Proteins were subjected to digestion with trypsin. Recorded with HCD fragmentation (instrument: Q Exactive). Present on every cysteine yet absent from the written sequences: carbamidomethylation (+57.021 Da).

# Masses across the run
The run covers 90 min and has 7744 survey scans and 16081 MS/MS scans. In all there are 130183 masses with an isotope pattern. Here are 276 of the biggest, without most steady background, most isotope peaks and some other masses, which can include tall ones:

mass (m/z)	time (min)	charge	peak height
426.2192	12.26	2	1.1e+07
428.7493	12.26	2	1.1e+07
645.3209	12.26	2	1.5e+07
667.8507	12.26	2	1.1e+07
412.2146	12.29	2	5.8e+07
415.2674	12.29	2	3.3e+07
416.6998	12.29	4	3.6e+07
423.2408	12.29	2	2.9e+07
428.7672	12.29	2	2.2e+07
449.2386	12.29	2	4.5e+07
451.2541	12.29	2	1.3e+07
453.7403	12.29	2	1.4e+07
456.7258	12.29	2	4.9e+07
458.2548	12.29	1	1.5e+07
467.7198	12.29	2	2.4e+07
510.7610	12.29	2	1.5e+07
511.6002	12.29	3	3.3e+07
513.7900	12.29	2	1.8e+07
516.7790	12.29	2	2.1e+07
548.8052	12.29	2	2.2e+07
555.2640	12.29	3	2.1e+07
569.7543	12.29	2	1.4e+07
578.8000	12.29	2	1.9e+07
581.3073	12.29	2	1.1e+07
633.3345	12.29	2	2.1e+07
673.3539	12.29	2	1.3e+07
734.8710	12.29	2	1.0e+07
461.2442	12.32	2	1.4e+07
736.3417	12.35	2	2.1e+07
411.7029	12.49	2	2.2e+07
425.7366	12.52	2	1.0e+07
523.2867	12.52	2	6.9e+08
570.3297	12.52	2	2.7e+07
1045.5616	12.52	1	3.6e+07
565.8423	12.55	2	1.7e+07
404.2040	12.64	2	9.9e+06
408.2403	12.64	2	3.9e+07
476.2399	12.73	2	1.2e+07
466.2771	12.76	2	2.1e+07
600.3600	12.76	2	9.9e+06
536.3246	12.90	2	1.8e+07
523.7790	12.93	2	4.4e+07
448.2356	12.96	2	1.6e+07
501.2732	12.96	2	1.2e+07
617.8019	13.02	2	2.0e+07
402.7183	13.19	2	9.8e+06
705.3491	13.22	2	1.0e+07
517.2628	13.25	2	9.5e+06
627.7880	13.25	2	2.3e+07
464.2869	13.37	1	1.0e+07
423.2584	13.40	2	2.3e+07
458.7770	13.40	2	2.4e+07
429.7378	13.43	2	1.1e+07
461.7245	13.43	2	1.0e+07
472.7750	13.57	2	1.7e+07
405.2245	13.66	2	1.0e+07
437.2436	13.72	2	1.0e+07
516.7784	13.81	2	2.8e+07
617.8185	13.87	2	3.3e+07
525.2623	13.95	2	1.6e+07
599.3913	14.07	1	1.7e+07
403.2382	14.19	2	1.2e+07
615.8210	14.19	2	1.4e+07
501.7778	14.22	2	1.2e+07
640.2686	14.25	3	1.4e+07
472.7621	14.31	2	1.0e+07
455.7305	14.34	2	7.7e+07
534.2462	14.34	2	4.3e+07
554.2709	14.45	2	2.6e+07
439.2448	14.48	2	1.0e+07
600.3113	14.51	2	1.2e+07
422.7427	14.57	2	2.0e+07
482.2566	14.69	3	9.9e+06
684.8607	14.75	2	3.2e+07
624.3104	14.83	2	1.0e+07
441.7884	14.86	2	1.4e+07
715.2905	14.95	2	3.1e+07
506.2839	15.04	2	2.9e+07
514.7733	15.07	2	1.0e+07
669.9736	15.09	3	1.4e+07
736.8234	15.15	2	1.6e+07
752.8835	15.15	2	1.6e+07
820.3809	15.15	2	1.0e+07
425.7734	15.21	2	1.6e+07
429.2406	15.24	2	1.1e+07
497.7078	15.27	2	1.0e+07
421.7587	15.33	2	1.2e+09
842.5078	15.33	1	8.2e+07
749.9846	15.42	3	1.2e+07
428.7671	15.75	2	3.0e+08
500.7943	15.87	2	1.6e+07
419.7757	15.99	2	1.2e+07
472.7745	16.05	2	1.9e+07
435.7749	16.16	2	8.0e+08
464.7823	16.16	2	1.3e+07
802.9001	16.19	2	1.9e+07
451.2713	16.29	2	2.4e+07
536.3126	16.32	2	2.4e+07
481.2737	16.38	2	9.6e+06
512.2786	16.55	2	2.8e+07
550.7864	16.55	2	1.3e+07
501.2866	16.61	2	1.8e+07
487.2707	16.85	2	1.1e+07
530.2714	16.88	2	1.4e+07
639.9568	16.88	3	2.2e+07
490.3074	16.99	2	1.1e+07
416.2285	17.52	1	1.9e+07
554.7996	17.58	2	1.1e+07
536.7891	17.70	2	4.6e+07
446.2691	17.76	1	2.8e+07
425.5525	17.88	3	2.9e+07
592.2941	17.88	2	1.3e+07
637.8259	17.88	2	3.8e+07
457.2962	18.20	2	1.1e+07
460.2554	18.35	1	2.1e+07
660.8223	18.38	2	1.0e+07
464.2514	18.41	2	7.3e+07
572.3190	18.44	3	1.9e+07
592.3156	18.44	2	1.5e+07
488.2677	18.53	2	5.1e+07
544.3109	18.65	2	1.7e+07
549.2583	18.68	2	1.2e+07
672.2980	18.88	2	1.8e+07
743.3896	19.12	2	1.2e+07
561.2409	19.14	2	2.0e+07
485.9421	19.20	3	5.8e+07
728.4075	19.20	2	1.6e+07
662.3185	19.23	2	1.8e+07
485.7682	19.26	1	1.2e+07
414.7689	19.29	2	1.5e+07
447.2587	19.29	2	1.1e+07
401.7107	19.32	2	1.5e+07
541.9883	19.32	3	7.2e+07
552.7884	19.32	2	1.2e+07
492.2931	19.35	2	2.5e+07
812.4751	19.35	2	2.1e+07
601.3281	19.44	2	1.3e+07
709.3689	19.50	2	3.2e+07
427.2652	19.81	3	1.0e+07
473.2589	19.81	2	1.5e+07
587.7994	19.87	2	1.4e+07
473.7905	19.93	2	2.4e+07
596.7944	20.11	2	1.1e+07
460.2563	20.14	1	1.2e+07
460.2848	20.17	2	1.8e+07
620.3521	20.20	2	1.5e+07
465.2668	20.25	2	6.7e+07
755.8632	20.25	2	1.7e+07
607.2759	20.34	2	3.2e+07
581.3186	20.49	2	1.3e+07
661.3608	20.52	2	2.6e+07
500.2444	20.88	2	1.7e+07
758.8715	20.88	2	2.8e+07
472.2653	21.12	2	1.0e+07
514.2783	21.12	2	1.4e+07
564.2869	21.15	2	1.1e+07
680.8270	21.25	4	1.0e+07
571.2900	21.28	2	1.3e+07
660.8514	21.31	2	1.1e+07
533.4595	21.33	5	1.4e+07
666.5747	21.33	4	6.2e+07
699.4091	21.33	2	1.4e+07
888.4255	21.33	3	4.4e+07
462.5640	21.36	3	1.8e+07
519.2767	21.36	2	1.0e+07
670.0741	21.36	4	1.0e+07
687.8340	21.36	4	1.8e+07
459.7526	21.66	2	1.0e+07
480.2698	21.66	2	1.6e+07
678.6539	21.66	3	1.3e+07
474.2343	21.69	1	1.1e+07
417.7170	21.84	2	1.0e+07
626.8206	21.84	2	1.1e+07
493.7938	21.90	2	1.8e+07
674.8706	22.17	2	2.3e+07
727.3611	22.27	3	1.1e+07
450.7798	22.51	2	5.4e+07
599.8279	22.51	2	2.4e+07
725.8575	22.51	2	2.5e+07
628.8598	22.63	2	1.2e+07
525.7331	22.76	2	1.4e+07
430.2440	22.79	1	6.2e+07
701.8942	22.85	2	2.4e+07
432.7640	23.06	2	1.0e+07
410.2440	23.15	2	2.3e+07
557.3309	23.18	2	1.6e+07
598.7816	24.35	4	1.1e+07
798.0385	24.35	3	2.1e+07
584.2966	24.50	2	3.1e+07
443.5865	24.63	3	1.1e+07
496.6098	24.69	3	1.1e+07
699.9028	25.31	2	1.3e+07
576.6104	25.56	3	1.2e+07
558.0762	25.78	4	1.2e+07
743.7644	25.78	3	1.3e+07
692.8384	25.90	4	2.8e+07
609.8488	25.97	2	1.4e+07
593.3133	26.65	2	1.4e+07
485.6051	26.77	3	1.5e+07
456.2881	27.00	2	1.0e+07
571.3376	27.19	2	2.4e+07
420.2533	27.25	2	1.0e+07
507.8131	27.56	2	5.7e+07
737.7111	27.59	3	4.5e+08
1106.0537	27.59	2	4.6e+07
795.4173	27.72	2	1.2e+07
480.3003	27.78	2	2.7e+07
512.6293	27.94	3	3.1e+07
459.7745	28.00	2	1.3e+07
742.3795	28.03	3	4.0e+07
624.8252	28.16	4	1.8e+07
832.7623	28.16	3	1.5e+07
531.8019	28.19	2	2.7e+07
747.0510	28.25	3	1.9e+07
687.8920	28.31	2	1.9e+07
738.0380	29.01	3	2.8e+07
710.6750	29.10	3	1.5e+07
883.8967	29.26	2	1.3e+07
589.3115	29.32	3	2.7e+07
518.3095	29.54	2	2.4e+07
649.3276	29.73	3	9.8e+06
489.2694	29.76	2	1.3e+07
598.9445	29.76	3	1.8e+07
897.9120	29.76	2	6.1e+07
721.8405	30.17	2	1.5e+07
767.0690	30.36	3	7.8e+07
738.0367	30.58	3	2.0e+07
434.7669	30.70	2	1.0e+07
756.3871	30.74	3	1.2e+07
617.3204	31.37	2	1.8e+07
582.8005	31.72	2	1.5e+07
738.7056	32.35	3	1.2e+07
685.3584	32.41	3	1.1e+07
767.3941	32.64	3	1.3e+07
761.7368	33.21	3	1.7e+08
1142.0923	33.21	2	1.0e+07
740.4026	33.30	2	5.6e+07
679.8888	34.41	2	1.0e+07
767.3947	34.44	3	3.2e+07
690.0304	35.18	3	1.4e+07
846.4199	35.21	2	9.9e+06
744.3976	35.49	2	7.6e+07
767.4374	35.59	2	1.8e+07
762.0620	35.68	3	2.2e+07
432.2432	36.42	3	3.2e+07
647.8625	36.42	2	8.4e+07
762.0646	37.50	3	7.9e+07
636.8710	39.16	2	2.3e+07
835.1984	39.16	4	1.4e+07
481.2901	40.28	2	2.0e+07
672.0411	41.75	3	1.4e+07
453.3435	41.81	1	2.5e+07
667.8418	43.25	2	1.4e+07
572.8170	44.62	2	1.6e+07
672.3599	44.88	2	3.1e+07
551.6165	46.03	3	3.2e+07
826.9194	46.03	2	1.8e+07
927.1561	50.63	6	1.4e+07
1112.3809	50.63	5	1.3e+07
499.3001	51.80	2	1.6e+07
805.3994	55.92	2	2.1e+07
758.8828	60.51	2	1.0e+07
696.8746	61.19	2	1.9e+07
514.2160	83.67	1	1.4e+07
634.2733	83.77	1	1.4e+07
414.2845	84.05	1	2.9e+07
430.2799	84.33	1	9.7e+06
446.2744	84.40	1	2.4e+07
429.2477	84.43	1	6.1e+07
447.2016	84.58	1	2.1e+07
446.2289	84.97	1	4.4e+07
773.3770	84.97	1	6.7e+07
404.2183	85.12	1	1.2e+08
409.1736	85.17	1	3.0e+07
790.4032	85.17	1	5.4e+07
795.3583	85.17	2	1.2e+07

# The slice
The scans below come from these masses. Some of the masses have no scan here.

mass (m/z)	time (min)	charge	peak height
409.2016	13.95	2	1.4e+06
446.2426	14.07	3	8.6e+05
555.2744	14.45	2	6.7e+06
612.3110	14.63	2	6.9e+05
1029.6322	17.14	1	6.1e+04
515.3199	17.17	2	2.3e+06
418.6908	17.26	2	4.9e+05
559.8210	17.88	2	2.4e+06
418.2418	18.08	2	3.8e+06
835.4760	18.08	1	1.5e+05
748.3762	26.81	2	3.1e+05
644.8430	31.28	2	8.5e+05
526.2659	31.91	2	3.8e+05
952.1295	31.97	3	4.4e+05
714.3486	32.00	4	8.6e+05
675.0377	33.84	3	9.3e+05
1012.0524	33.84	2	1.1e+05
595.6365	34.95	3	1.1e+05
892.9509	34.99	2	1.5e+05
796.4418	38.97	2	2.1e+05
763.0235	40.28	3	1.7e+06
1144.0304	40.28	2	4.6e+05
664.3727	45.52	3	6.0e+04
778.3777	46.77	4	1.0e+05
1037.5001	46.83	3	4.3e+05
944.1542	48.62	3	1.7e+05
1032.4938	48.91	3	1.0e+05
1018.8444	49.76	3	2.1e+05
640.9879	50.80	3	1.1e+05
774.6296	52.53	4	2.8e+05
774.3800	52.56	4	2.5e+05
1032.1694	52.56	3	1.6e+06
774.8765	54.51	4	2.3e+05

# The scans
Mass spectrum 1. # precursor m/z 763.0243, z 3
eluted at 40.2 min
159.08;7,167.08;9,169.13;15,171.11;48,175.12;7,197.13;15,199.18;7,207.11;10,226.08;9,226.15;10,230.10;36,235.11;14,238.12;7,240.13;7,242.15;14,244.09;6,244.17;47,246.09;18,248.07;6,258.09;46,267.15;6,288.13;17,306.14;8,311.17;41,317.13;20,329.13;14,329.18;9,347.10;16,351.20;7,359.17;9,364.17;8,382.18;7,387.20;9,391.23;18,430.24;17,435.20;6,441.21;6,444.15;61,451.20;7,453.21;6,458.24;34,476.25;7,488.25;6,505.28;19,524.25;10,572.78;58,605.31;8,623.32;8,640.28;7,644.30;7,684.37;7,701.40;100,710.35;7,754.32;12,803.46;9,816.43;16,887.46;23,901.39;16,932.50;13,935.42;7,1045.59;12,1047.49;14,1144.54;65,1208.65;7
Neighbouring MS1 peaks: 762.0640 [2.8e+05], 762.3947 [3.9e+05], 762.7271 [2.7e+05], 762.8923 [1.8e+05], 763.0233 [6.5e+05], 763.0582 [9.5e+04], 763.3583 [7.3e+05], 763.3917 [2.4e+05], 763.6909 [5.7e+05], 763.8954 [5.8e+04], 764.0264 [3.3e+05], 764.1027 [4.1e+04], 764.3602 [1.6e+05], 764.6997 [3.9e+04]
Fragment ions: y2 +PK (244.17) | y3 +F (391.23) | y4 +N (505.28) | y6 +PV (701.40) | y6 2+ (351.20) | y7 +D (816.43) | y8 +A (887.46) | y9 +C (1047.49) | y9 2+ (524.25) | y10 +P (1144.54) | y10 2+ (572.78) | b2 +AV (171.11) | b3 +A (242.15) | b4 +S (329.18) | b5 +F (476.25) | b6 +F (623.32) | b7 +S (710.35) | y2-H2O (226.15) | y4-NH3 (488.25) | y6-NH3 (684.37) | b4-H2O (311.17) | b5-H2O (458.24) | b6-H2O (605.31) | internal AS (159.08) | internal VP-CO (169.13) | internal VP (197.13) | internal SF-CO (207.11) | internal PC-CO (230.10) | internal SF (235.11) | internal SC (248.07) | internal PC (258.09) | internal ASF-H2O (288.13) | internal ASF (306.14) | internal PCA (329.13) | internal CAD (347.10) | internal NFP (359.17) | internal SFF-H2O (364.17) | internal SFF (382.18) | internal PCAD (444.15) | internal ASFF (453.21) | internal PCADPV (640.28)
Suggested sequence: AVASFFSSSCVPCADPVNFPK (0.99)

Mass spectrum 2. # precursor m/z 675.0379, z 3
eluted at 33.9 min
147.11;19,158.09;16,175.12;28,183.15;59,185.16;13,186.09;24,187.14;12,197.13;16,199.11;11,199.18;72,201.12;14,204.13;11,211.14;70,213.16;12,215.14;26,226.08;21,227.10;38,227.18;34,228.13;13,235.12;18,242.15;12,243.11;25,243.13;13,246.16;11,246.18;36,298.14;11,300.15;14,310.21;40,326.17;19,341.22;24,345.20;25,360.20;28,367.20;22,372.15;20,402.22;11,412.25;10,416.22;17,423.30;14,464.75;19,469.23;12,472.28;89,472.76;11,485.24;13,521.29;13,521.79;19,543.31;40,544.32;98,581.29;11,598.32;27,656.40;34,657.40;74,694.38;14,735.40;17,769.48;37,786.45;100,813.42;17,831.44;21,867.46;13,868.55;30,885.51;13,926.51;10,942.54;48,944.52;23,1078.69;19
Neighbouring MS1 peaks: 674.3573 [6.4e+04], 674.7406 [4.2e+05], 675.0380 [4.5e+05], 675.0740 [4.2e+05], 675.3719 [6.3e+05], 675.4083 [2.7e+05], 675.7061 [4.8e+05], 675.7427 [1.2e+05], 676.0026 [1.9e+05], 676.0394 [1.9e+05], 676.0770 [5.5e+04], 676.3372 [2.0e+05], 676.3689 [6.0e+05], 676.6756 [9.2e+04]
Fragment ions: y1 +R (175.12) | y2 +A (246.16) | y3 +N (360.20) | y5 +AL (544.32) | y6 +I (657.40) | y7 +E (786.45) | y8 +V (885.51) | y9 +G (942.54) | b2 +LI (227.18) | b3 +N (341.22) | b4 +A (412.25) | b6 +GE (598.32) | y1-NH3 (158.09) | b6-NH3 (581.29) | b7-NH3 (694.38) | a2 (199.18) | internal NAG (243.11) | internal GEI (300.15) | internal NAGE (372.15) | internal EIQN (485.24)
Suggested sequence: LINAGEIQNQGVEIALNAR (0.99)

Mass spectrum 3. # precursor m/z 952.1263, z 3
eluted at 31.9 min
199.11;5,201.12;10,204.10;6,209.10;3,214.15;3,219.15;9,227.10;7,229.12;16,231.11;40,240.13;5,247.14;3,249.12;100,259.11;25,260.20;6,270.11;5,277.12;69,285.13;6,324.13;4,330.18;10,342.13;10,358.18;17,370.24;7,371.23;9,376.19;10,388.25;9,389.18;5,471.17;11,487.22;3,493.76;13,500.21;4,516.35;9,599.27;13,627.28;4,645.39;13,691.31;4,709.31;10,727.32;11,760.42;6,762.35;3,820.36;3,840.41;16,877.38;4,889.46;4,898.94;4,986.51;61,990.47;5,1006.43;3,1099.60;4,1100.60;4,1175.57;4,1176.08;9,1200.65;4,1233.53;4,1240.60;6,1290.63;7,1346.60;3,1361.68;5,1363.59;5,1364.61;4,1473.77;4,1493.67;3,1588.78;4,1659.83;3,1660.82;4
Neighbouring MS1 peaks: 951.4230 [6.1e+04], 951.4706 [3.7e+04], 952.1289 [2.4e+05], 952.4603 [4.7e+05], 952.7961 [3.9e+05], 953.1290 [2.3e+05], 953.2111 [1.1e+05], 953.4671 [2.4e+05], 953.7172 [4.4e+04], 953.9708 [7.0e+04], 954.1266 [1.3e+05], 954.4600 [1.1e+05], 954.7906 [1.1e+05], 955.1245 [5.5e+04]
Fragment ions: y2 +IK (260.20) | y3 +Q (388.25) | y4 +K (516.35) | y5 +E (645.39) | y6 +D (760.42) | y7 +E (889.46) | y8 +P (986.51) | y8 2+ (493.76) | y9 +L (1099.60) | y10 +T (1200.65) | y12 +LC (1473.77) | y13 +D (1588.78) | y14 +A (1659.83) | y15 2+ +H (898.94) | y20 2+ (1175.57) | b2 +EF (277.12) | b3 +V (376.19) | b12 2+ (691.31) | y3-H2O (370.24) | y3-NH3 (371.23) | b2-H2O (259.11) | b3-H2O (358.18) | b4-H2O (487.22) | b12-H2O (1363.59) | a2 (249.12) | internal PE-CO (199.11) | internal VE-CO (201.12) | internal HA (209.10) | internal FV-CO (219.15) | internal PE (227.10) | internal VE (229.12) | internal FV (247.14) | internal FH (285.13) | internal HAD (324.13) | internal PED (342.13) | internal PEDE (471.17) | internal PEDEK (599.27) | internal PEDEKQ (727.32) | y9 M+1 (1100.60) | y20 2+ M+1 (1176.08) | y14 M+1 (1660.82)
Suggested sequence: EFVEGTFTFHADLCTLPEDEKQIK (0.99)

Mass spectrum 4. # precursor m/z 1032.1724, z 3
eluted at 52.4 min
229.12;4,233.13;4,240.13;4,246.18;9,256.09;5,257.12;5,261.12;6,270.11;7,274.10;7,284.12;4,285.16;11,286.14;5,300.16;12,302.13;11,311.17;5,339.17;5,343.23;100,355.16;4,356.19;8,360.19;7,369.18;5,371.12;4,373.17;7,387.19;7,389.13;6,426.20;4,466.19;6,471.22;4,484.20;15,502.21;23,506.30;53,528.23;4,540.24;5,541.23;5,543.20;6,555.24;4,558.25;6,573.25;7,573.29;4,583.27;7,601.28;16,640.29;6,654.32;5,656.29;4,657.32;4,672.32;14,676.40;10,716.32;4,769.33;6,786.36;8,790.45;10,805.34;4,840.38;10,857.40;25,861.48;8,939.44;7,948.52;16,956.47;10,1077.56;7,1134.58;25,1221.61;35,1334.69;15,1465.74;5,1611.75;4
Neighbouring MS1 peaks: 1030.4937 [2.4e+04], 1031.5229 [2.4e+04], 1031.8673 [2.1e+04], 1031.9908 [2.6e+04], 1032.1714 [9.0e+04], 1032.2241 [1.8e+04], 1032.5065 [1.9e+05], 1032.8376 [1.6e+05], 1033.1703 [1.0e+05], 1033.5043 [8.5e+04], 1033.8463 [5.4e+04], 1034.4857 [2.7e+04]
Fragment ions: y2 +VK (246.18) | y3 +P (343.23) | y4 +Y (506.30) | y6 +GL (676.40) | y7 +N (790.45) | y8 +A (861.48) | y9 +S (948.52) | y10 +E (1077.56) | y11 +G (1134.58) | y12 +S (1221.61) | y13 +L (1334.69) | y14 +M (1465.74) | b3 +AEV (300.16) | b4 +S (387.19) | b5 +D (502.21) | b6 +V (601.28) | b7 +A (672.32) | b8 +N (786.36) | b9 +A (857.40) | b10 +V (956.47) | b4-H2O (369.18) | b5-H2O (484.20) | b6-H2O (583.27) | b7-H2O (654.32) | b8-NH3 (769.33) | b9-NH3 (840.38) | b10-NH3 (939.44) | b17-H2O (1611.75) | a6 (573.29) | internal EV (229.12) | internal YP-CO (233.13) | internal DGT-H2O (256.09) | internal ANA (257.12) | internal YP (261.12) | internal DGT (274.10) | internal VSD-H2O (284.12) | internal VAN (285.16) | internal DVA (286.14) | internal VSD (302.13) | internal VANA (356.19) | internal YPV (360.19) | internal SDVA (373.17) | internal DGTD (389.13)
Suggested sequence: AEVSDVANAVLDGTDATMLSGESANGLYPVK (0.99)

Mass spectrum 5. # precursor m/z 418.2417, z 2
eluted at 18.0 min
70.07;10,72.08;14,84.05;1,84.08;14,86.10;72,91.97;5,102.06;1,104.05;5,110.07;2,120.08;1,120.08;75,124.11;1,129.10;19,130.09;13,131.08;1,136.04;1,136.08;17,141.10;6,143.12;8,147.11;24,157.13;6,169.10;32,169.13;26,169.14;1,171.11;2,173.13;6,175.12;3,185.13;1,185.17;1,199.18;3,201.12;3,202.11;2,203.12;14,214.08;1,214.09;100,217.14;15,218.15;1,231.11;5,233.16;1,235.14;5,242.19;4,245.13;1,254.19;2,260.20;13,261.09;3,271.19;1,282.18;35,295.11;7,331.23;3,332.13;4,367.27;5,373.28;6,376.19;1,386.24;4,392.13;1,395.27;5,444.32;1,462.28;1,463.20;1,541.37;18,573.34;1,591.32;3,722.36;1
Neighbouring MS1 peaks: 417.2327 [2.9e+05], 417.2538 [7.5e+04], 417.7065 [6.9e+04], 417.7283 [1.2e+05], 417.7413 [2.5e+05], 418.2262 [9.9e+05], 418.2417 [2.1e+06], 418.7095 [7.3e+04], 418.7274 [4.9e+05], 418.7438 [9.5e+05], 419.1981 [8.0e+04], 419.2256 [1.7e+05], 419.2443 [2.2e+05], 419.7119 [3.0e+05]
Fragment ions: y1 +K (147.11) | y2 +L (260.20) | y3 +I (373.28) | y4 +A (444.32) | y5 +P (541.37) | y5 2+ (271.19) | b2 +FM[Oxidation] (295.11) | b4 +PA (463.20) | y1-H2O (129.10) | y1-NH3 (130.09) | y2-H2O (242.19) | b2-CH4SO (231.11) | precursor-CH4SO 2+ (386.24) | internal PAI (282.18) | internal PAIL (395.27) | immonium P (70.07) | immonium K-NH3 (84.08) | immonium L/I (86.10) | immonium M (104.05) | immonium F (120.08)
Suggested sequence: FM[Oxidation]PAILK (0.98)

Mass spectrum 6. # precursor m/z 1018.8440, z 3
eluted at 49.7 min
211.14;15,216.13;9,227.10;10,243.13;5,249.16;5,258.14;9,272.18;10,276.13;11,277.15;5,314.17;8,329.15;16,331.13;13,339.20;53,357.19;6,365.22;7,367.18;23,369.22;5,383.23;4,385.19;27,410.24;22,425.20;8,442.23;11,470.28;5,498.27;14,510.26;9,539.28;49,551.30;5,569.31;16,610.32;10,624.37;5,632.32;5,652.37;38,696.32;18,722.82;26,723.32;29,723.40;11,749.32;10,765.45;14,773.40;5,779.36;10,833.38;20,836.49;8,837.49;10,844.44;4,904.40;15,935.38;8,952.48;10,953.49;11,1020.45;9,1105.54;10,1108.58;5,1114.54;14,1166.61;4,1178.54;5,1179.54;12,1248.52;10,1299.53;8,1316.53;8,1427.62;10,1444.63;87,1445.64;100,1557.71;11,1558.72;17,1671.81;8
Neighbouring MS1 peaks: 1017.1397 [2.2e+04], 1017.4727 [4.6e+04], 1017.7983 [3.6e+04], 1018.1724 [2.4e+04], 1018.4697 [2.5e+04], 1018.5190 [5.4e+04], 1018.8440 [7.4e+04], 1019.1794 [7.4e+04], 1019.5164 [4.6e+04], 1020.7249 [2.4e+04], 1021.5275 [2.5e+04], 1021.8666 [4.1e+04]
Fragment ions: -
Suggested sequence: none found

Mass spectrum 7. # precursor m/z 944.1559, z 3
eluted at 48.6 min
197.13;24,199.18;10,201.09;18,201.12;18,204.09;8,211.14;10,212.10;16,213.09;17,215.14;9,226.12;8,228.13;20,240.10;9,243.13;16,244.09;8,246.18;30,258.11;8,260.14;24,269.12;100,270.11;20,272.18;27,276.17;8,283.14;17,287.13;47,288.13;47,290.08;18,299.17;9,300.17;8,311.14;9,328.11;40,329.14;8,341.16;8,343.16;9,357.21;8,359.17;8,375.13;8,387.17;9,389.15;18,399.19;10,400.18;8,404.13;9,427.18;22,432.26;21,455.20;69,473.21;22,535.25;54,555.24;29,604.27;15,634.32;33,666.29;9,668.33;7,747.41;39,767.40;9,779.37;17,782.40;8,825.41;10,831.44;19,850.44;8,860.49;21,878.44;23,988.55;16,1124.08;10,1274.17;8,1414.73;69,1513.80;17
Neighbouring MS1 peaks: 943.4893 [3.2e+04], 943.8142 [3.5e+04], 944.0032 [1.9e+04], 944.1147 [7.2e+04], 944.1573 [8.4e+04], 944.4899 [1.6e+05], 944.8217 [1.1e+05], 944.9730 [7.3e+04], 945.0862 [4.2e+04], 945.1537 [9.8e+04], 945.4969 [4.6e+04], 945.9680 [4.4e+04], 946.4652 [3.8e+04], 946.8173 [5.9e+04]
Fragment ions: y2 +VK (246.18) | y4 +CE (535.25) | y5 +V (634.32) | y6 +L (747.41) | y7 +I (860.49) | y8 +Q (988.55) | y12 (1414.73) | b3 +NAT (287.13) | b4 +W (473.21) | y3-H2O (357.21) | b3-H2O (269.12) | b3-NH3 (270.11) | b4-H2O (455.20) | internal VP (197.13) | internal AE (201.09) | internal PD (213.09) | internal VQ (228.13) | internal EQ-H2O (240.10) | internal EQ (258.11) | internal TW-CO (260.14) | internal WI-CO (272.18) | internal FK (276.17) | internal TW (288.13) | internal CE (290.08) | internal WI (300.17) | internal AEQ-H2O (311.14) | internal PDD (328.11) | internal AEQ (329.14) | internal ATW-H2O (341.16) | internal DVQ (343.16) | internal ATW (359.17) | internal VCE (389.15) | internal AEQA (400.18) | internal VPDD (427.18) | internal GFKV (432.26) | internal PDDVQ (555.24) | internal PDDVQI (668.33)
Suggested sequence: NATWIAEQAGFKVPDDVQILVCEVK (0.90)

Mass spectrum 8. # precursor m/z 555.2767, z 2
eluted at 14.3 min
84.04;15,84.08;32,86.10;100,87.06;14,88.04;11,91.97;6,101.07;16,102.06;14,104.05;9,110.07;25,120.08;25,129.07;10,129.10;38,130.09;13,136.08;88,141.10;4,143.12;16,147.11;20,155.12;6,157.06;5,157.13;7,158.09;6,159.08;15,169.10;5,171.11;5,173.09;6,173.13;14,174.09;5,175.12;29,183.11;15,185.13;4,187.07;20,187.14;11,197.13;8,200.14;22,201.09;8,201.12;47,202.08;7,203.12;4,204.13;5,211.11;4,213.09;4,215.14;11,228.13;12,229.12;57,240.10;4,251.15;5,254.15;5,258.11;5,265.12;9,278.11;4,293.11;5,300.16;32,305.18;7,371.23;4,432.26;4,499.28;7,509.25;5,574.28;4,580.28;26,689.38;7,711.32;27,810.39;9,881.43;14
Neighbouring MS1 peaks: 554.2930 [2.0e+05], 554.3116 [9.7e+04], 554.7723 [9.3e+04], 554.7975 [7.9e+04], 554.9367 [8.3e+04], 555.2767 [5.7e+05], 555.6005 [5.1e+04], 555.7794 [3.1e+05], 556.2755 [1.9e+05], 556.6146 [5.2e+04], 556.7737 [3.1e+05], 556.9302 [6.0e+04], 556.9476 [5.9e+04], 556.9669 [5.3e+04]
Fragment ions: y1 +R (175.12) | y5 (580.28) | y6 +M (711.32) | y7 +V (810.39) | y8 +A (881.43) | b2 +VE (229.12) | b3 +A (300.16) | y1-NH3 (158.09) | b2-H2O (211.11) | a2 (201.12) | immonium E-H2O (84.04) | immonium N (87.06) | immonium E (102.06) | immonium M (104.05) | immonium Y (136.08)
Suggested sequence: VEAVMGAYNR (0.99)

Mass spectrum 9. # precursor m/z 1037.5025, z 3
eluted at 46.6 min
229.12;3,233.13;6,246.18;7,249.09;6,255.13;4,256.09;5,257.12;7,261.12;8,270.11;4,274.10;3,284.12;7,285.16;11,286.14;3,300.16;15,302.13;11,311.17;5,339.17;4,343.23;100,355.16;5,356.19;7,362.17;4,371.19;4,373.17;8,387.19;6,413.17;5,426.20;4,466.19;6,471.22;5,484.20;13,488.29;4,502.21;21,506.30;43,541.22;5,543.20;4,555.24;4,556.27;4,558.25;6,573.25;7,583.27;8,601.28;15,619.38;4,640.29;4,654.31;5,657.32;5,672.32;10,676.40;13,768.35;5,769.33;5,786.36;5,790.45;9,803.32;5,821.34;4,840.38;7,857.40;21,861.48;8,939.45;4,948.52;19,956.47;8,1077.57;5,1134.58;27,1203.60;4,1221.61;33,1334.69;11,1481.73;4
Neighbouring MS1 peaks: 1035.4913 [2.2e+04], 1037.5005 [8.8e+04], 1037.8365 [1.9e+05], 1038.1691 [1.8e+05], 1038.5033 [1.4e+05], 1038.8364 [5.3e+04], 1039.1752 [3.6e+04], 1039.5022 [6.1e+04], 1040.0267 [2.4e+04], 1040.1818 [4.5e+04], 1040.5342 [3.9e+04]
Compared with scan 4, the neutral mass is about 15.99 Da heavier. Shared peaks include that scan's y6, y7, y8, y9, y10, y11, y12 and y13. Moved by the same mass: scan 4's y14 to 1481.73.
Fragment ions: y2 +VK (246.18) | y3 +P (343.23) | y4 +Y (506.30) | y5 +L (619.38) | y6 +G (676.40) | y7 +N (790.45) | y8 +A (861.48) | y9 +S (948.52) | y10 +E (1077.57) | y11 +G (1134.58) | y12 +S (1221.61) | y13 +L (1334.69) | y14 +M[Oxidation] (1481.73) | b3 +AEV (300.16) | b4 +S (387.19) | b5 +D (502.21) | b6 +V (601.28) | b7 +A (672.32) | b8 +N (786.36) | b9 +A (857.40) | b10 +V (956.47) | y4-H2O (488.29) | y12-H2O (1203.60) | b5-H2O (484.20) | b6-H2O (583.27) | b7-H2O (654.31) | b8-H2O (768.35) | b8-NH3 (769.33) | b9-NH3 (840.38) | b10-NH3 (939.45) | internal EV (229.12) | internal M[Oxidation]L-CO (233.13) | internal TM[Oxidation] (249.09) | internal DGT-H2O (256.09) | internal ANA (257.12) | internal M[Oxidation]L (261.12) | internal DGT (274.10) | internal VSD-H2O (284.12) | internal VAN (285.16) | internal DVA (286.14) | internal VSD (302.13) | internal VANA (356.19) | internal TM[Oxidation]L (362.17) | internal SDVA (373.17)
Suggested sequence: AEVSDVANAVLDGTDATM[Oxidation]LSGESANGLYPVK (0.99)

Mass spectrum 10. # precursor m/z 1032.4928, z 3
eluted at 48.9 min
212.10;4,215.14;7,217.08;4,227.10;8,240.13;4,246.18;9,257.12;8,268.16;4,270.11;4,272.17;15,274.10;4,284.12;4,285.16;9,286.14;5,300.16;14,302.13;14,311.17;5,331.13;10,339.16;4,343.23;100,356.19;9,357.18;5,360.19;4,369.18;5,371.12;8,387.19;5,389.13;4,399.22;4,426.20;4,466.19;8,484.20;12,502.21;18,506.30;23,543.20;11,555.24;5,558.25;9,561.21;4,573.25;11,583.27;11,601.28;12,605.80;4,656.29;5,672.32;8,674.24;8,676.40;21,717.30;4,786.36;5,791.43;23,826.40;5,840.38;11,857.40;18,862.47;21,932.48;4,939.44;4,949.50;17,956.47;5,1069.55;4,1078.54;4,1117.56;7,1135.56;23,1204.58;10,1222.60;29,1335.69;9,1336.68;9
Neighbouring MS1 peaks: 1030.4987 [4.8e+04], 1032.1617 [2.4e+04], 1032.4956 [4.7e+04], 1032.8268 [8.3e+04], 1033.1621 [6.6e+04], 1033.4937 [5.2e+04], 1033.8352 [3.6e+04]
Compared with scan 4, this peptide measures about 0.96 Da heavier. Shared peaks include that scan's b7, b8, b9, b10, y2, y3, y4 and y6. Moved by the same mass: scan 4's y9 to 949.50, y10 to 1078.54, y11 to 1135.56, y12 to 1222.60.
Fragment ions: y2 +VK (246.18) | y3 +P (343.23) | y4 +Y (506.30) | y6 +GL (676.40) | y7 +N[Deamidated] (791.43) | y8 +A (862.47) | y9 +S (949.50) | y10 +E (1078.54) | y11 +G (1135.56) | y12 +S (1222.60) | y13 +L (1335.69) | b3 +AEV (300.16) | b4 +S (387.19) | b5 +D (502.21) | b6 +V (601.28) | b7 +A (672.32) | b8 +N (786.36) | b9 +A (857.40) | b10 +V (956.47) | b11 +L (1069.55) | y11-H2O (1117.56) | y12-H2O (1204.58) | b4-H2O (369.18) | b5-H2O (484.20) | b6-H2O (583.27) | b9-NH3 (840.38) | b10-NH3 (939.44) | internal TD (217.08) | internal ANA (257.12) | internal DGT (274.10) | internal VSD-H2O (284.12) | internal VAN (285.16) | internal DVA (286.14) | internal VSD (302.13) | internal VANA (356.19) | internal AN[Deamidated]GL (357.18) | internal YPV (360.19) | internal DGTD (389.13) | internal AVLD (399.22) | y13 M+1 (1336.68)
Suggested sequence: AEVSDVANAVLDGTDATMLSGESAN[Deamidated]GLYPVK (0.99)

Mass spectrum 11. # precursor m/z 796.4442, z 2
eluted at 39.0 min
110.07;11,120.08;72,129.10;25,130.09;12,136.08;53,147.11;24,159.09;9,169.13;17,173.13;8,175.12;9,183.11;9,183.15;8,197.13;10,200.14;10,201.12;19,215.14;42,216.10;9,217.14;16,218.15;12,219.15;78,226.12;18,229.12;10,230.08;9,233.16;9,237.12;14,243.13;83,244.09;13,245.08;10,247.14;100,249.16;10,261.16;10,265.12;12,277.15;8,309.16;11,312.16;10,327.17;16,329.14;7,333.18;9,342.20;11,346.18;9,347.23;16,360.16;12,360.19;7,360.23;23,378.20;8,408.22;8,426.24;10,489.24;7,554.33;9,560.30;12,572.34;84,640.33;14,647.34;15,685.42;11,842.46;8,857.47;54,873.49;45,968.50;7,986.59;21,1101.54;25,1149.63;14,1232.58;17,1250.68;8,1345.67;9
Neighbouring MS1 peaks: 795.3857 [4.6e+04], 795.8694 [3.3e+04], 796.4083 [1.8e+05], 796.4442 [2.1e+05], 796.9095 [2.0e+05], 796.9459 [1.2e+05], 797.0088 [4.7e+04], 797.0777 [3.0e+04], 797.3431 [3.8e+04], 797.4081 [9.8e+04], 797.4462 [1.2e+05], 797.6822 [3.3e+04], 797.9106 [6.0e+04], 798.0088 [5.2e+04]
Fragment ions: y1 +K (147.11) | y3 +TV (347.23) | y5 +PQ (572.34) | y6 +L (685.42) | y8 +GM (873.49) | y10 +YL (1149.63) | y11 +T (1250.68) | b2 +LE (243.13) | b3 +V (342.20) | y1-H2O (129.10) | y1-NH3 (130.09) | y5-H2O (554.33) | a2 (215.14) | internal PQT-H2O (309.16) | internal PQT (327.17) | internal TYL-H2O (360.19) | internal TYL (378.20) | internal PQTV (426.24) | immonium Y (136.08)
Suggested sequence: LEVTYLGMLPQTVK (0.99)

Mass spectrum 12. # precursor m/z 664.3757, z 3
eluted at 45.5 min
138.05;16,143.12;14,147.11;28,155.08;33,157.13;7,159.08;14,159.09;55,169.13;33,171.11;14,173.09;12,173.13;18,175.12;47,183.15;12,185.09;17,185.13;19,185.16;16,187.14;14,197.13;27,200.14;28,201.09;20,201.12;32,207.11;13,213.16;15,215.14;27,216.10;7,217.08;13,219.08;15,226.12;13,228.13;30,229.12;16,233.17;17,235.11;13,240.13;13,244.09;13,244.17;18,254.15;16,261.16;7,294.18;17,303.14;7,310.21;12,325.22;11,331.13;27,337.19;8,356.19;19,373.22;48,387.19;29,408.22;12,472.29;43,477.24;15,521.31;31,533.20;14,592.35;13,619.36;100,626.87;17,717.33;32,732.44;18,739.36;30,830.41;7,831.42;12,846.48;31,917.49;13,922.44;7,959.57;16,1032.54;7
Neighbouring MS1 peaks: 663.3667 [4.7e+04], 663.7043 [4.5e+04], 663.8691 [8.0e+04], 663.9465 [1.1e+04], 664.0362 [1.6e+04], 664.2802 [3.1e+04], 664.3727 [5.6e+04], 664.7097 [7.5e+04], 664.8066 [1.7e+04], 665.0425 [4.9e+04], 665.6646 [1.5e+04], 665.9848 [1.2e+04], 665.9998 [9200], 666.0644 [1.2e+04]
Fragment ions: y1 +R (175.12) | y3 +PT (373.22) | y4 +V (472.29) | y5 +F (619.36) | y6 +I (732.44) | y7 +N (846.48) | y8 +L (959.57) | y11 2+ +PPV (626.87) | b2 +GP (155.08) | b3 +V (254.15) | b7 (739.36) | b10 +PPV (1032.54) | y3-NH3 (356.19) | y4-NH3 2+ (228.13) | y9-NH3 2+ (521.31) | internal PPV (294.18) | internal PVL (310.21)
Suggested sequence: GPVVEEQPPVLNIFVPTR (0.99)

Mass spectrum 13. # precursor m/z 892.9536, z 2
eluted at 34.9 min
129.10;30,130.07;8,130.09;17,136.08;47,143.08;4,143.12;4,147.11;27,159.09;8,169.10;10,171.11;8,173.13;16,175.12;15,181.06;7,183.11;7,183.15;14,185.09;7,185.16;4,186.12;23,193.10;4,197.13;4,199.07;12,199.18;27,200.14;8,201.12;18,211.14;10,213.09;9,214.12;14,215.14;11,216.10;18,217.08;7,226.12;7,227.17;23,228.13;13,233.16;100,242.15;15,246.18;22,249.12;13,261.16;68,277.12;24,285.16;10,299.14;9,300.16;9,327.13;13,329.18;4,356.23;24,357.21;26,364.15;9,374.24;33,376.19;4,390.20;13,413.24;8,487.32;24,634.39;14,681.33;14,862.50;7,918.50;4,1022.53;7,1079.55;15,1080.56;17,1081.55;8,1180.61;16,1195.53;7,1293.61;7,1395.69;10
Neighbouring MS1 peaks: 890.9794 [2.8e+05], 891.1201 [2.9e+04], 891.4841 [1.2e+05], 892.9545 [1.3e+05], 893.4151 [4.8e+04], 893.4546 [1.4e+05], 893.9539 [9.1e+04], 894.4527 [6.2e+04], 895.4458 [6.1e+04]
Fragment ions: y1 +K (147.11) | y2 +V (246.18) | y3 +Q (374.24) | y4 +I (487.32) | y5 +F (634.39) | y7 +DL (862.50) | y8 +C (1022.53) | y9 +G (1079.55) | y10 +T (1180.61) | y12 +SQ (1395.69) | b2 +IF (261.16) | b3 +E (390.20) | y1-H2O (129.10) | y1-NH3 (130.09) | y3-H2O (356.23) | y3-NH3 (357.21) | a2 (233.16) | internal FES (364.15) | internal DLF (376.19) | y9 M+1 (1080.56)
Suggested sequence: IFESQTGCDLFIQVK (0.99)

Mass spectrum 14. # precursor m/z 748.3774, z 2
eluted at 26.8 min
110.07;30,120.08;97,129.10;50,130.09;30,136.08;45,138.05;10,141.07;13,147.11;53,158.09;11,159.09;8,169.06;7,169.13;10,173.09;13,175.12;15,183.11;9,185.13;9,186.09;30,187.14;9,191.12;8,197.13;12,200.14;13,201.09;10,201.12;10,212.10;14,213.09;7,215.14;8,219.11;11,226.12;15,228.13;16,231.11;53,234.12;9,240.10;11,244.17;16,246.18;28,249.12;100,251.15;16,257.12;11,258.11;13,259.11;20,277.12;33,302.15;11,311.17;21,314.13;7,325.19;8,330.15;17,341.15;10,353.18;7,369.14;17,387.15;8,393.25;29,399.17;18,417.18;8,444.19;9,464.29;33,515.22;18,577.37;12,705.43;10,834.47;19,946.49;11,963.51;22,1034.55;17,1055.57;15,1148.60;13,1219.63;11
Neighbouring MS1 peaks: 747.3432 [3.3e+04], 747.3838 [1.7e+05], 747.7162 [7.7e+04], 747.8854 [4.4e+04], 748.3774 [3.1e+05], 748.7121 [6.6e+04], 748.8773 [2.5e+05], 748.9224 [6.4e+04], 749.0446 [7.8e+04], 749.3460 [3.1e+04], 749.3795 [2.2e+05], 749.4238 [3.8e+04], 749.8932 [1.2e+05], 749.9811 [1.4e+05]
Fragment ions: y1 +K (147.11) | y2 +V (246.18) | y3 +F (393.25) | y4 +A (464.29) | y5 +I (577.37) | y6 +Q (705.43) | y7 +E (834.47) | y8 +E (963.51) | y9 +A (1034.55) | y10 +N (1148.60) | y11 +A (1219.63) | b2 +EF (277.12) | y1-H2O (129.10) | y1-NH3 (130.09) | y8-NH3 (946.49) | b2-H2O (259.11) | b3-H2O (330.15) | b4-H2O (444.19) | b5-H2O (515.22) | a2 (249.12) | internal AN-CO (158.09) | internal AE-CO (173.09) | internal IA (185.13) | internal AN (186.09) | internal FA-CO (191.12) | internal AE (201.09) | internal FA (219.11) | internal EQ-H2O (240.10) | internal ANA (257.12) | internal EQ (258.11) | internal EEQ-H2O (369.14) | internal EEQ (387.15) | immonium F (120.08)
Suggested sequence: EFANAEEQIAFVK (0.99)

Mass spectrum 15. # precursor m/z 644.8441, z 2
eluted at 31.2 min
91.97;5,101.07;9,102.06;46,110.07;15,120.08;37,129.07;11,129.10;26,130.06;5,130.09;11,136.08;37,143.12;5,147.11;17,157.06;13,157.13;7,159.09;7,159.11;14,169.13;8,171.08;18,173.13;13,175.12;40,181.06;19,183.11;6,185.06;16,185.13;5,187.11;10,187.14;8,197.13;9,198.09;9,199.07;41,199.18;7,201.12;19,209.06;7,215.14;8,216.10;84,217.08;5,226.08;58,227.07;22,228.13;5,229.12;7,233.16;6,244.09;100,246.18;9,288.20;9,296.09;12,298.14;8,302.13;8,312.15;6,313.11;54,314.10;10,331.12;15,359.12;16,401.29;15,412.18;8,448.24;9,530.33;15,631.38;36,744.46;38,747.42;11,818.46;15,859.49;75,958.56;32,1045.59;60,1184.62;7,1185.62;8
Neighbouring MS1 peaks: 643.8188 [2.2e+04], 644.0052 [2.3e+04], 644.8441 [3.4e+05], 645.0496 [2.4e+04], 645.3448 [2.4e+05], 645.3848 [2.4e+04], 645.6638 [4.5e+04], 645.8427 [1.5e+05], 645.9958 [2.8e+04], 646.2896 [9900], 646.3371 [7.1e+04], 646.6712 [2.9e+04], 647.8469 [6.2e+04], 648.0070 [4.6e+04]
Fragment ions: y1 +R (175.12) | y2 +I (288.20) | y3 +I (401.29) | y4 +E (530.33) | y5 +T (631.38) | y6 +L (744.46) | y7 +D (859.49) | y8 +V (958.56) | y9 +S (1045.59) | b2 +NE (244.09) | b3 +S (331.12) | b2-H2O (226.08) | b2-NH3 (227.07) | b3-H2O (313.11) | b3-NH3 (314.10) | b4-H2O (412.18) | a2 (216.10) | internal SV-CO (159.11) | internal SV (187.11) | internal LT-CO (187.14) | internal LT-H2O (197.13) | internal ES-H2O (199.07) | internal DL-CO (201.12) | internal LT (215.14) | internal ES (217.08) | internal DL (229.12) | internal SVD (302.13) | immonium E (102.06)
Suggested sequence: NESVDLTEIIR (0.99)

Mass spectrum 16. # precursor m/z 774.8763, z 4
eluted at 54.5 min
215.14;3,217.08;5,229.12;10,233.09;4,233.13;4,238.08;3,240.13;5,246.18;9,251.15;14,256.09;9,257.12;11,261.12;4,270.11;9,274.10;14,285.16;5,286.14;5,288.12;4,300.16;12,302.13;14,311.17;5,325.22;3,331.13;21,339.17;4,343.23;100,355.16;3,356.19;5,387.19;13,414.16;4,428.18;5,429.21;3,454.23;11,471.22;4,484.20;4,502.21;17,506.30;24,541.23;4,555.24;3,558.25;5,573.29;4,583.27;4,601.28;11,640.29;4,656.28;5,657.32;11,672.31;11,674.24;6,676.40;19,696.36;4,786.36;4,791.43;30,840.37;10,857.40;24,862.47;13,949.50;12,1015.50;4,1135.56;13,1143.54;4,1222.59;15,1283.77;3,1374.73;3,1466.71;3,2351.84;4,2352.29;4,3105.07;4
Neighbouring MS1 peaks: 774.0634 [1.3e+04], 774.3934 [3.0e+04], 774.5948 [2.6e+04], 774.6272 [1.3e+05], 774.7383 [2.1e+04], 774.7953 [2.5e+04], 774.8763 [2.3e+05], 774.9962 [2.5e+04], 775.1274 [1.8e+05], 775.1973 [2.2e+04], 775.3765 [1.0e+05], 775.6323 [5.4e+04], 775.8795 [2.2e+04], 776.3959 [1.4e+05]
Fragment ions: y2 +VK (246.18) | y3 +P (343.23) | y4 +Y (506.30) | y6 +GL (676.40) | y7 +N[Deamidated] (791.43) | y8 +A (862.47) | y9 +S (949.50) | y11 +GE (1135.56) | y12 +S (1222.59) | y14 +ML (1466.71) | b3 +AEV (300.16) | b4 +S (387.19) | b5 +D (502.21) | b6 +V (601.28) | b8 +AN (786.36) | b9 +A (857.40) | y3-H2O (325.22) | b5-H2O (484.20) | b6-H2O (583.27) | b9-NH3 (840.37) | a6 (573.29) | internal TD (217.08) | internal EV (229.12) | internal TM (233.09) | internal YP-CO (233.13) | internal DGT-H2O (256.09) | internal ANA (257.12) | internal YP (261.12) | internal TDA-H2O (270.11) | internal DGT (274.10) | internal VAN (285.16) | internal DVA (286.14) | internal TDA (288.12) | internal VSD (302.13) | internal VANA (356.19)
Suggested sequence: AEVSDVANAVLDGTDATMLSGESAN[Deamidated]GLYPVK picked at isotope +1 (0.90)

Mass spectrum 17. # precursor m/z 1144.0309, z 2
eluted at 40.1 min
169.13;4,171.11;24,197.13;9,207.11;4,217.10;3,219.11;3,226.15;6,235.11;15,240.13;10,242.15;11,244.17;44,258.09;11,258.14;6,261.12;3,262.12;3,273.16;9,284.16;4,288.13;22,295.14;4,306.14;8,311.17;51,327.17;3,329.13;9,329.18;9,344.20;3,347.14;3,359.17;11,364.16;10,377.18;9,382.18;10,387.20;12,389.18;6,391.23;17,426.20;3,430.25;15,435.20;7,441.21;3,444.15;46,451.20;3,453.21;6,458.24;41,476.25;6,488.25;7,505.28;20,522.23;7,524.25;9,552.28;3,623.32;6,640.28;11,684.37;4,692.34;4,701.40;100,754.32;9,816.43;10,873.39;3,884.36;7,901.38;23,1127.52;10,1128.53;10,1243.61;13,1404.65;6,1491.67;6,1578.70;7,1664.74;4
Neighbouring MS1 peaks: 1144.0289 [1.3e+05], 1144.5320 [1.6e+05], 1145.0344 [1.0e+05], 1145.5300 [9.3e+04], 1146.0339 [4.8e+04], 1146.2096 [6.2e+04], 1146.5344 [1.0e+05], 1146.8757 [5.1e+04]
The same neutral mass as scan 1, at another charge and at about the same time. The peaks in common include that scan's b4, b5, b6, y2, y3, y4, y6 and y7.
Fragment ions: y2 +PK (244.17) | y3 +F (391.23) | y4 +N (505.28) | y6 +PV (701.40) | y7 +D (816.43) | y11 (1243.61) | y15 (1664.74) | b2 +AV (171.11) | b3 +A (242.15) | b4 +S (329.18) | b5 +F (476.25) | b6 +F (623.32) | y2-H2O (226.15) | y4-NH3 (488.25) | y6-NH3 (684.37) | y10-NH3 (1127.52) | b4-H2O (311.17) | b5-H2O (458.24) | b7-H2O (692.34) | internal VP-CO (169.13) | internal VP (197.13) | internal SF-CO (207.11) | internal SF-H2O (217.10) | internal SF (235.11) | internal VAS-H2O (240.13) | internal PC (258.09) | internal VAS (258.14) | internal NF (262.12) | internal ASF-H2O (288.13) | internal FF (295.14) | internal ASF (306.14) | internal PCA (329.13) | internal SCV (347.14) | internal NFP (359.17) | internal SFF-H2O (364.16) | internal SFF (382.18) | internal DPVN (426.20) | internal PCAD (444.15) | internal ASFF (453.21) | internal PCADPV (640.28) | y10-NH3 M+1 (1128.53)
Suggested sequence: AVASFFSSSCVPCADPVNFPK (0.99)

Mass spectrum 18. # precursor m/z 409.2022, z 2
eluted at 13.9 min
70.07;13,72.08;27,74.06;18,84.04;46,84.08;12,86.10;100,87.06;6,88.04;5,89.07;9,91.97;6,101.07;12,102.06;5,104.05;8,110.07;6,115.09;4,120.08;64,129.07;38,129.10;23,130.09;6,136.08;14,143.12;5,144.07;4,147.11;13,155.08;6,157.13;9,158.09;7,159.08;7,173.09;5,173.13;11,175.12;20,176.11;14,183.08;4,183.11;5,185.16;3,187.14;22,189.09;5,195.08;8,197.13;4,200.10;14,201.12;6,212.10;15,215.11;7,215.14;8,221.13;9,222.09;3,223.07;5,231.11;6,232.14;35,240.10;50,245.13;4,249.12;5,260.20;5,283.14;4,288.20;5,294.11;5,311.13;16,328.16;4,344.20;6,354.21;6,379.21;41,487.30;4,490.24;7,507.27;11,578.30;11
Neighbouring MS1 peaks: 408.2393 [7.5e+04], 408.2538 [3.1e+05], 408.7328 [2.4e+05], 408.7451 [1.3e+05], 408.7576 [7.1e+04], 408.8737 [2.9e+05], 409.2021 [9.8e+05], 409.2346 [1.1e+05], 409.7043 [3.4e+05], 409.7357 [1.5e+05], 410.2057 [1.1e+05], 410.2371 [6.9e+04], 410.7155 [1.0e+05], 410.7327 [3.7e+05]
Fragment ions: y1 +R (175.12) | y2 +G (232.14) | y3 +F (379.21) | y4 +Q (507.27) | y5 +A (578.30) | b2 +[Gln->pyro-Glu]-QQ (240.10) | b3 +A (311.13) | y1-NH3 (158.09) | y2-NH3 (215.11) | y4-NH3 (490.24) | b2-H2O (222.09) | b2-NH3 (223.07) | b3-NH3 (294.11) | a1 (84.04) | a2 (212.10) | a3 (283.14) | internal QAQ (328.16) | immonium Q (101.07) | immonium F (120.08)
Suggested sequence: [Gln->pyro-Glu]-QQAQFGR (0.99)

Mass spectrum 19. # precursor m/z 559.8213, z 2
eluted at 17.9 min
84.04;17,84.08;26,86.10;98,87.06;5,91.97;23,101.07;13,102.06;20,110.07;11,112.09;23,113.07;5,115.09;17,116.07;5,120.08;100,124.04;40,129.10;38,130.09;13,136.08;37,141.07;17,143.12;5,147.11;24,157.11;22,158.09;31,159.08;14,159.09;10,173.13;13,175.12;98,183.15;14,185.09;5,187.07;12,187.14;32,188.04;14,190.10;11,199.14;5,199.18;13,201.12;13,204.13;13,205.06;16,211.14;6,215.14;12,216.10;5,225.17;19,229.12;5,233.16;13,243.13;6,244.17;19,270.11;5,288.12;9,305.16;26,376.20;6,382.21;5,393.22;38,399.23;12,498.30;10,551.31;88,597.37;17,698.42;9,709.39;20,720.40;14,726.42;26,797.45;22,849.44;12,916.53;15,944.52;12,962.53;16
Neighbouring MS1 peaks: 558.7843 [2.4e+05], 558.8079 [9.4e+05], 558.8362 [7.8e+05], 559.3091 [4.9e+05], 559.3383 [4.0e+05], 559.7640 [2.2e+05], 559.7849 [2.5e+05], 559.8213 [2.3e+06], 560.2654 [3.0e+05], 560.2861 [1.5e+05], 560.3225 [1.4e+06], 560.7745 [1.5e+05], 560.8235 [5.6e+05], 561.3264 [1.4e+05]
Fragment ions: y1 +R (175.12) | y3 +AF (393.22) | y6 +VVE (720.40) | y7 +E (849.44) | y8 +L (962.53) | b3 +RLE (399.23) | b4 +V (498.30) | b5 +V (597.37) | b6 +E (726.42) | b7 +A (797.45) | b8 +F (944.52) | y1-H2O (157.11) | y1-NH3 (158.09) | y2-NH3 (305.16) | y3-NH3 (376.20) | b3-NH3 (382.21) | b6-NH3 (709.39) | a6 (698.42) | a8 (916.53) | precursor-NH3 2+ (551.31) | internal VV (199.14) | internal EV-CO (201.12) | internal LE-CO (215.14) | internal EV (229.12) | internal LE (243.13) | immonium E-H2O (84.04) | immonium L/I (86.10) | immonium E (102.06) | immonium R-NH3 (112.09) | immonium F (120.08)
Suggested sequence: RLEVVEAFR (0.99)

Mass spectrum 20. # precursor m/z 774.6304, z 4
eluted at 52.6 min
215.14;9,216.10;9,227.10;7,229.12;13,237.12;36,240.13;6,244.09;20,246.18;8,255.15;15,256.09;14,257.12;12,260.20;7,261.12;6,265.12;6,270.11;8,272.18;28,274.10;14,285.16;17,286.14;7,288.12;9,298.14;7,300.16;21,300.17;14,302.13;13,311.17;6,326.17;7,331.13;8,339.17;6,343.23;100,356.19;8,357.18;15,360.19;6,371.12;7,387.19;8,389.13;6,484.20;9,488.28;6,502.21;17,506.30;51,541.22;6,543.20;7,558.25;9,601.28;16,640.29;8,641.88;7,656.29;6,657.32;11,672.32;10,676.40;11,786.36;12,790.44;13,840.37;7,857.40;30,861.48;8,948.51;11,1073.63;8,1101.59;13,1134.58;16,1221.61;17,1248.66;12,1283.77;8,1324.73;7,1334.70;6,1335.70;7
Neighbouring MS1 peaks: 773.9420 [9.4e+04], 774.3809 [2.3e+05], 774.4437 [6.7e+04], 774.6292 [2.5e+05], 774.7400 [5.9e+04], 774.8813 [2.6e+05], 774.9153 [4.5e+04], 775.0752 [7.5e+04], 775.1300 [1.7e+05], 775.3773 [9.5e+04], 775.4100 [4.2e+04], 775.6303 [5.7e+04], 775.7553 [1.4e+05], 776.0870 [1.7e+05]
Fragment ions: y2 +VK (246.18) | y3 +P (343.23) | y4 +Y (506.30) | y6 +GL (676.40) | y7 +N (790.44) | y8 +A (861.48) | y9 +S (948.51) | y11 +GE (1134.58) | y12 +S (1221.61) | y13 +L (1334.70) | b3 +AEV (300.16) | b4 +S (387.19) | b5 +D (502.21) | b6 +V (601.28) | b7 +A (672.32) | b8 +N (786.36) | b9 +A (857.40) | y4-H2O (488.28) | b5-H2O (484.20) | b9-NH3 (840.37) | internal EV (229.12) | internal DGT-H2O (256.09) | internal ANA (257.12) | internal YP (261.12) | internal TDA-H2O (270.11) | internal DGT (274.10) | internal VAN (285.16) | internal DVA (286.14) | internal TDA (288.12) | internal VSD (302.13) | internal VANA (356.19) | internal YPV (360.19) | internal DGTD (389.13) | y13 M+1 (1335.70)
Suggested sequence: AEVSDVANAVLDGTDATMLSGESANGLYPVK picked at isotope +1 (0.99)

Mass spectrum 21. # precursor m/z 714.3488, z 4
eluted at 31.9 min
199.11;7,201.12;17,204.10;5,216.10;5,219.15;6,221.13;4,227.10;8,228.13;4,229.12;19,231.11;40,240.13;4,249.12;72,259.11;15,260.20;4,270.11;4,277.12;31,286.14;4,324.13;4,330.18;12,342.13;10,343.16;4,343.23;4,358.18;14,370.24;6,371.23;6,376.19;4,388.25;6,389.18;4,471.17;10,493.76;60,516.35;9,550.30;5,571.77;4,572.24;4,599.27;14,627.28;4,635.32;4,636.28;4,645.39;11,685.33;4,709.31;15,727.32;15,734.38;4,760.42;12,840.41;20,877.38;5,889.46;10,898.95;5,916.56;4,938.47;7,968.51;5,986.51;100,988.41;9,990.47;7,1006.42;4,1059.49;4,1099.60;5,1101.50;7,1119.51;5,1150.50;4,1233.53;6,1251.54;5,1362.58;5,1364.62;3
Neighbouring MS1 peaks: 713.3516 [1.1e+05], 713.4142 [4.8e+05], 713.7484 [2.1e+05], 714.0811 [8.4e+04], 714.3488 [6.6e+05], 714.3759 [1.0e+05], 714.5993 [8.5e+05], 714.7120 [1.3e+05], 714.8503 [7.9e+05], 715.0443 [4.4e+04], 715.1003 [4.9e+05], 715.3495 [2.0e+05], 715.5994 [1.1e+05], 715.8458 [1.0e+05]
The same neutral mass as scan 3, at another charge and at about the same time. The peaks in common include scan 3's y4, y5, y6, y7, y8, y8 2+, y9 and y15 2+.
Fragment ions: y2 +IK (260.20) | y3 +Q (388.25) | y4 +K (516.35) | y5 +E (645.39) | y6 +D (760.42) | y7 +E (889.46) | y8 +P (986.51) | y8 2+ (493.76) | y9 +L (1099.60) | y9 2+ (550.30) | y15 2+ (898.95) | b2 +EF (277.12) | b3 +V (376.19) | y3-H2O (370.24) | y3-NH3 (371.23) | y8-H2O (968.51) | b2-H2O (259.11) | b3-H2O (358.18) | a2 (249.12) | internal PE-CO (199.11) | internal VE-CO (201.12) | internal PE (227.10) | internal VE (229.12) | internal VEG (286.14) | internal HAD (324.13) | internal PED (342.13) | internal PEDE (471.17) | internal PEDEK (599.27) | internal PEDEKQ (727.32)
Suggested sequence: EFVEGTFTFHADLCTLPEDEKQIK (0.90)

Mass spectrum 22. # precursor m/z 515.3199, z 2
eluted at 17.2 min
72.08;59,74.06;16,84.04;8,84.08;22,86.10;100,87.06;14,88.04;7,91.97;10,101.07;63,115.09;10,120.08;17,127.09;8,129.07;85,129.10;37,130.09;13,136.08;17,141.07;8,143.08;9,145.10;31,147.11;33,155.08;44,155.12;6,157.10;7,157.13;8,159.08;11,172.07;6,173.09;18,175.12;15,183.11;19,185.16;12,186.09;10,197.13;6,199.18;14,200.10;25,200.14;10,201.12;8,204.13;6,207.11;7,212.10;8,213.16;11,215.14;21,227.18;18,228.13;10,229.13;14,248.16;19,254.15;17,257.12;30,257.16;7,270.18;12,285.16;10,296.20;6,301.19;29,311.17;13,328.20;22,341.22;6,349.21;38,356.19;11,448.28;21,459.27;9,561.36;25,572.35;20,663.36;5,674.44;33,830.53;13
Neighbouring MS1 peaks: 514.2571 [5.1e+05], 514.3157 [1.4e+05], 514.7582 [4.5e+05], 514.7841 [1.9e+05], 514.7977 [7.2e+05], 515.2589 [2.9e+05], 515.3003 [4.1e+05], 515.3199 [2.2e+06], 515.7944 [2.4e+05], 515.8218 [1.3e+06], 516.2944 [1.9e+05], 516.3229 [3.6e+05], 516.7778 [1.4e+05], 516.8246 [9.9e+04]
Fragment ions: y1 +K (147.11) | y2 +T (248.16) | y3 +T (349.21) | y4 +V (448.28) | y5 +I (561.36) | y6 +I (674.44) | y8 +GV (830.53) | b2 +GA (129.07) | b3 +A (200.10) | b4 +G (257.12) | b5 +V (356.19) | y1-H2O (129.10) | y1-NH3 (130.09) | a2 (101.07) | a4 (229.13) | a5 (328.20) | internal AA-CO (115.09) | internal AA (143.08) | internal GV (157.10) | internal VT-H2O (183.11) | internal VI-CO (185.16) | internal II-CO (199.18) | internal VT (201.12) | internal VI (213.16) | internal II (227.18) | internal AGV (228.13) | internal GVI (270.18) | internal AGVI (341.22) | immonium V (72.08) | immonium T (74.06) | immonium K-NH3 (84.08) | immonium L/I (86.10)
Suggested sequence: GAAGVIIVTTK (0.99)

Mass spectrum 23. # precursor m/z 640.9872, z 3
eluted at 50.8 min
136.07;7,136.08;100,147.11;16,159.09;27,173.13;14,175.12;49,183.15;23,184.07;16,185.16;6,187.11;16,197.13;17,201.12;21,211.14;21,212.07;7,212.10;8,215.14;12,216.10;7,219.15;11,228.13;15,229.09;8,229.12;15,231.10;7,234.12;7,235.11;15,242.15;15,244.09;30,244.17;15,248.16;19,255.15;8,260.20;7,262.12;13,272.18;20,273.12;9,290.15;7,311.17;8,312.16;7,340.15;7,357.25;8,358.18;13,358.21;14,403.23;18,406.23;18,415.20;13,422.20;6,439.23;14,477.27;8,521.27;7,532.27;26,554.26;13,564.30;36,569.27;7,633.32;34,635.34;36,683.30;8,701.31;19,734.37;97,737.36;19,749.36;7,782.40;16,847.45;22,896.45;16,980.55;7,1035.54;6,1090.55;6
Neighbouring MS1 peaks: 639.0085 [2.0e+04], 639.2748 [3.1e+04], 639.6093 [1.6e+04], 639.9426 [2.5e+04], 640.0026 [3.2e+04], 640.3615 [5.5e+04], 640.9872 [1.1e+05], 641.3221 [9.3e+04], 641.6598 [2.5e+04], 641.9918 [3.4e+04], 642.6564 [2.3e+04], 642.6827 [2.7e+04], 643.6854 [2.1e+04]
Fragment ions: y1 +K (147.11) | y2 +T (248.16) | y4 +SA (406.23) | y5 +A (477.27) | y6 +S (564.30) | y7 +A (635.34) | y8 +F (782.40) | y9 +N (896.45) | b2 +NN (229.09) | b4 +PL (439.23) | b6 +FY (749.36) | b2-NH3 (212.07) | b4-NH3 (422.20) | b5-NH3 (569.27) | internal PLF (358.21) | internal PLFY (521.27) | internal YYLN (554.26) | immonium Y (136.08)
Suggested sequence: NNPLFYYLNFASASATK (0.99)

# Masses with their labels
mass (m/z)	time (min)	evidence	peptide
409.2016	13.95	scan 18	[Gln->pyro-Glu]-QQAQFGR
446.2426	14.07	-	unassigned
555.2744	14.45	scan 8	VEAVMGAYNR
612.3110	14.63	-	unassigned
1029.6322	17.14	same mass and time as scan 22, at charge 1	GAAGVIIVTTK
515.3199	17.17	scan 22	GAAGVIIVTTK
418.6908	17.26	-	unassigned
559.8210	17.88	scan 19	RLEVVEAFR
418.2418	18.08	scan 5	FM[Oxidation]PAILK
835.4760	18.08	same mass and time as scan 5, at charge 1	FM[Oxidation]PAILK
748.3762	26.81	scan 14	EFANAEEQIAFVK
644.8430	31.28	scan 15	NESVDLTEIIR
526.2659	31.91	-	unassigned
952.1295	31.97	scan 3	EFVEGTFTFHADLCTLPEDEKQIK
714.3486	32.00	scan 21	EFVEGTFTFHADLCTLPEDEKQIK
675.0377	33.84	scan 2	LINAGEIQNQGVEIALNAR
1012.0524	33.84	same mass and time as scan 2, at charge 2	LINAGEIQNQGVEIALNAR
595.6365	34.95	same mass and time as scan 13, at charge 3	IFESQTGCDLFIQVK
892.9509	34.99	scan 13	IFESQTGCDLFIQVK
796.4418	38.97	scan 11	LEVTYLGMLPQTVK
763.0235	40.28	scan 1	AVASFFSSSCVPCADPVNFPK
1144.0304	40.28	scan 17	AVASFFSSSCVPCADPVNFPK
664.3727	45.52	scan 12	GPVVEEQPPVLNIFVPTR
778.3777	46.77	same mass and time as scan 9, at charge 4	AEVSDVANAVLDGTDATM[Oxidation]LSGESANGLYPVK
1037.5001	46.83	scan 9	AEVSDVANAVLDGTDATM[Oxidation]LSGESANGLYPVK
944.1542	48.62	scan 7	NATWIAEQAGFKVPDDVQILVCEVK
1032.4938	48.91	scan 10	AEVSDVANAVLDGTDATMLSGESAN[Deamidated]GLYPVK
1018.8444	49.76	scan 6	unassigned
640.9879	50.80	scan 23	NNPLFYYLNFASASATK
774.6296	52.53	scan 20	AEVSDVANAVLDGTDATMLSGESANGLYPVK picked at isotope +1
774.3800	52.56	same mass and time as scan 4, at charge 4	AEVSDVANAVLDGTDATMLSGESANGLYPVK
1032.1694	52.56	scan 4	AEVSDVANAVLDGTDATMLSGESANGLYPVK
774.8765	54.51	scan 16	AEVSDVANAVLDGTDATMLSGESAN[Deamidated]GLYPVK picked at isotope +1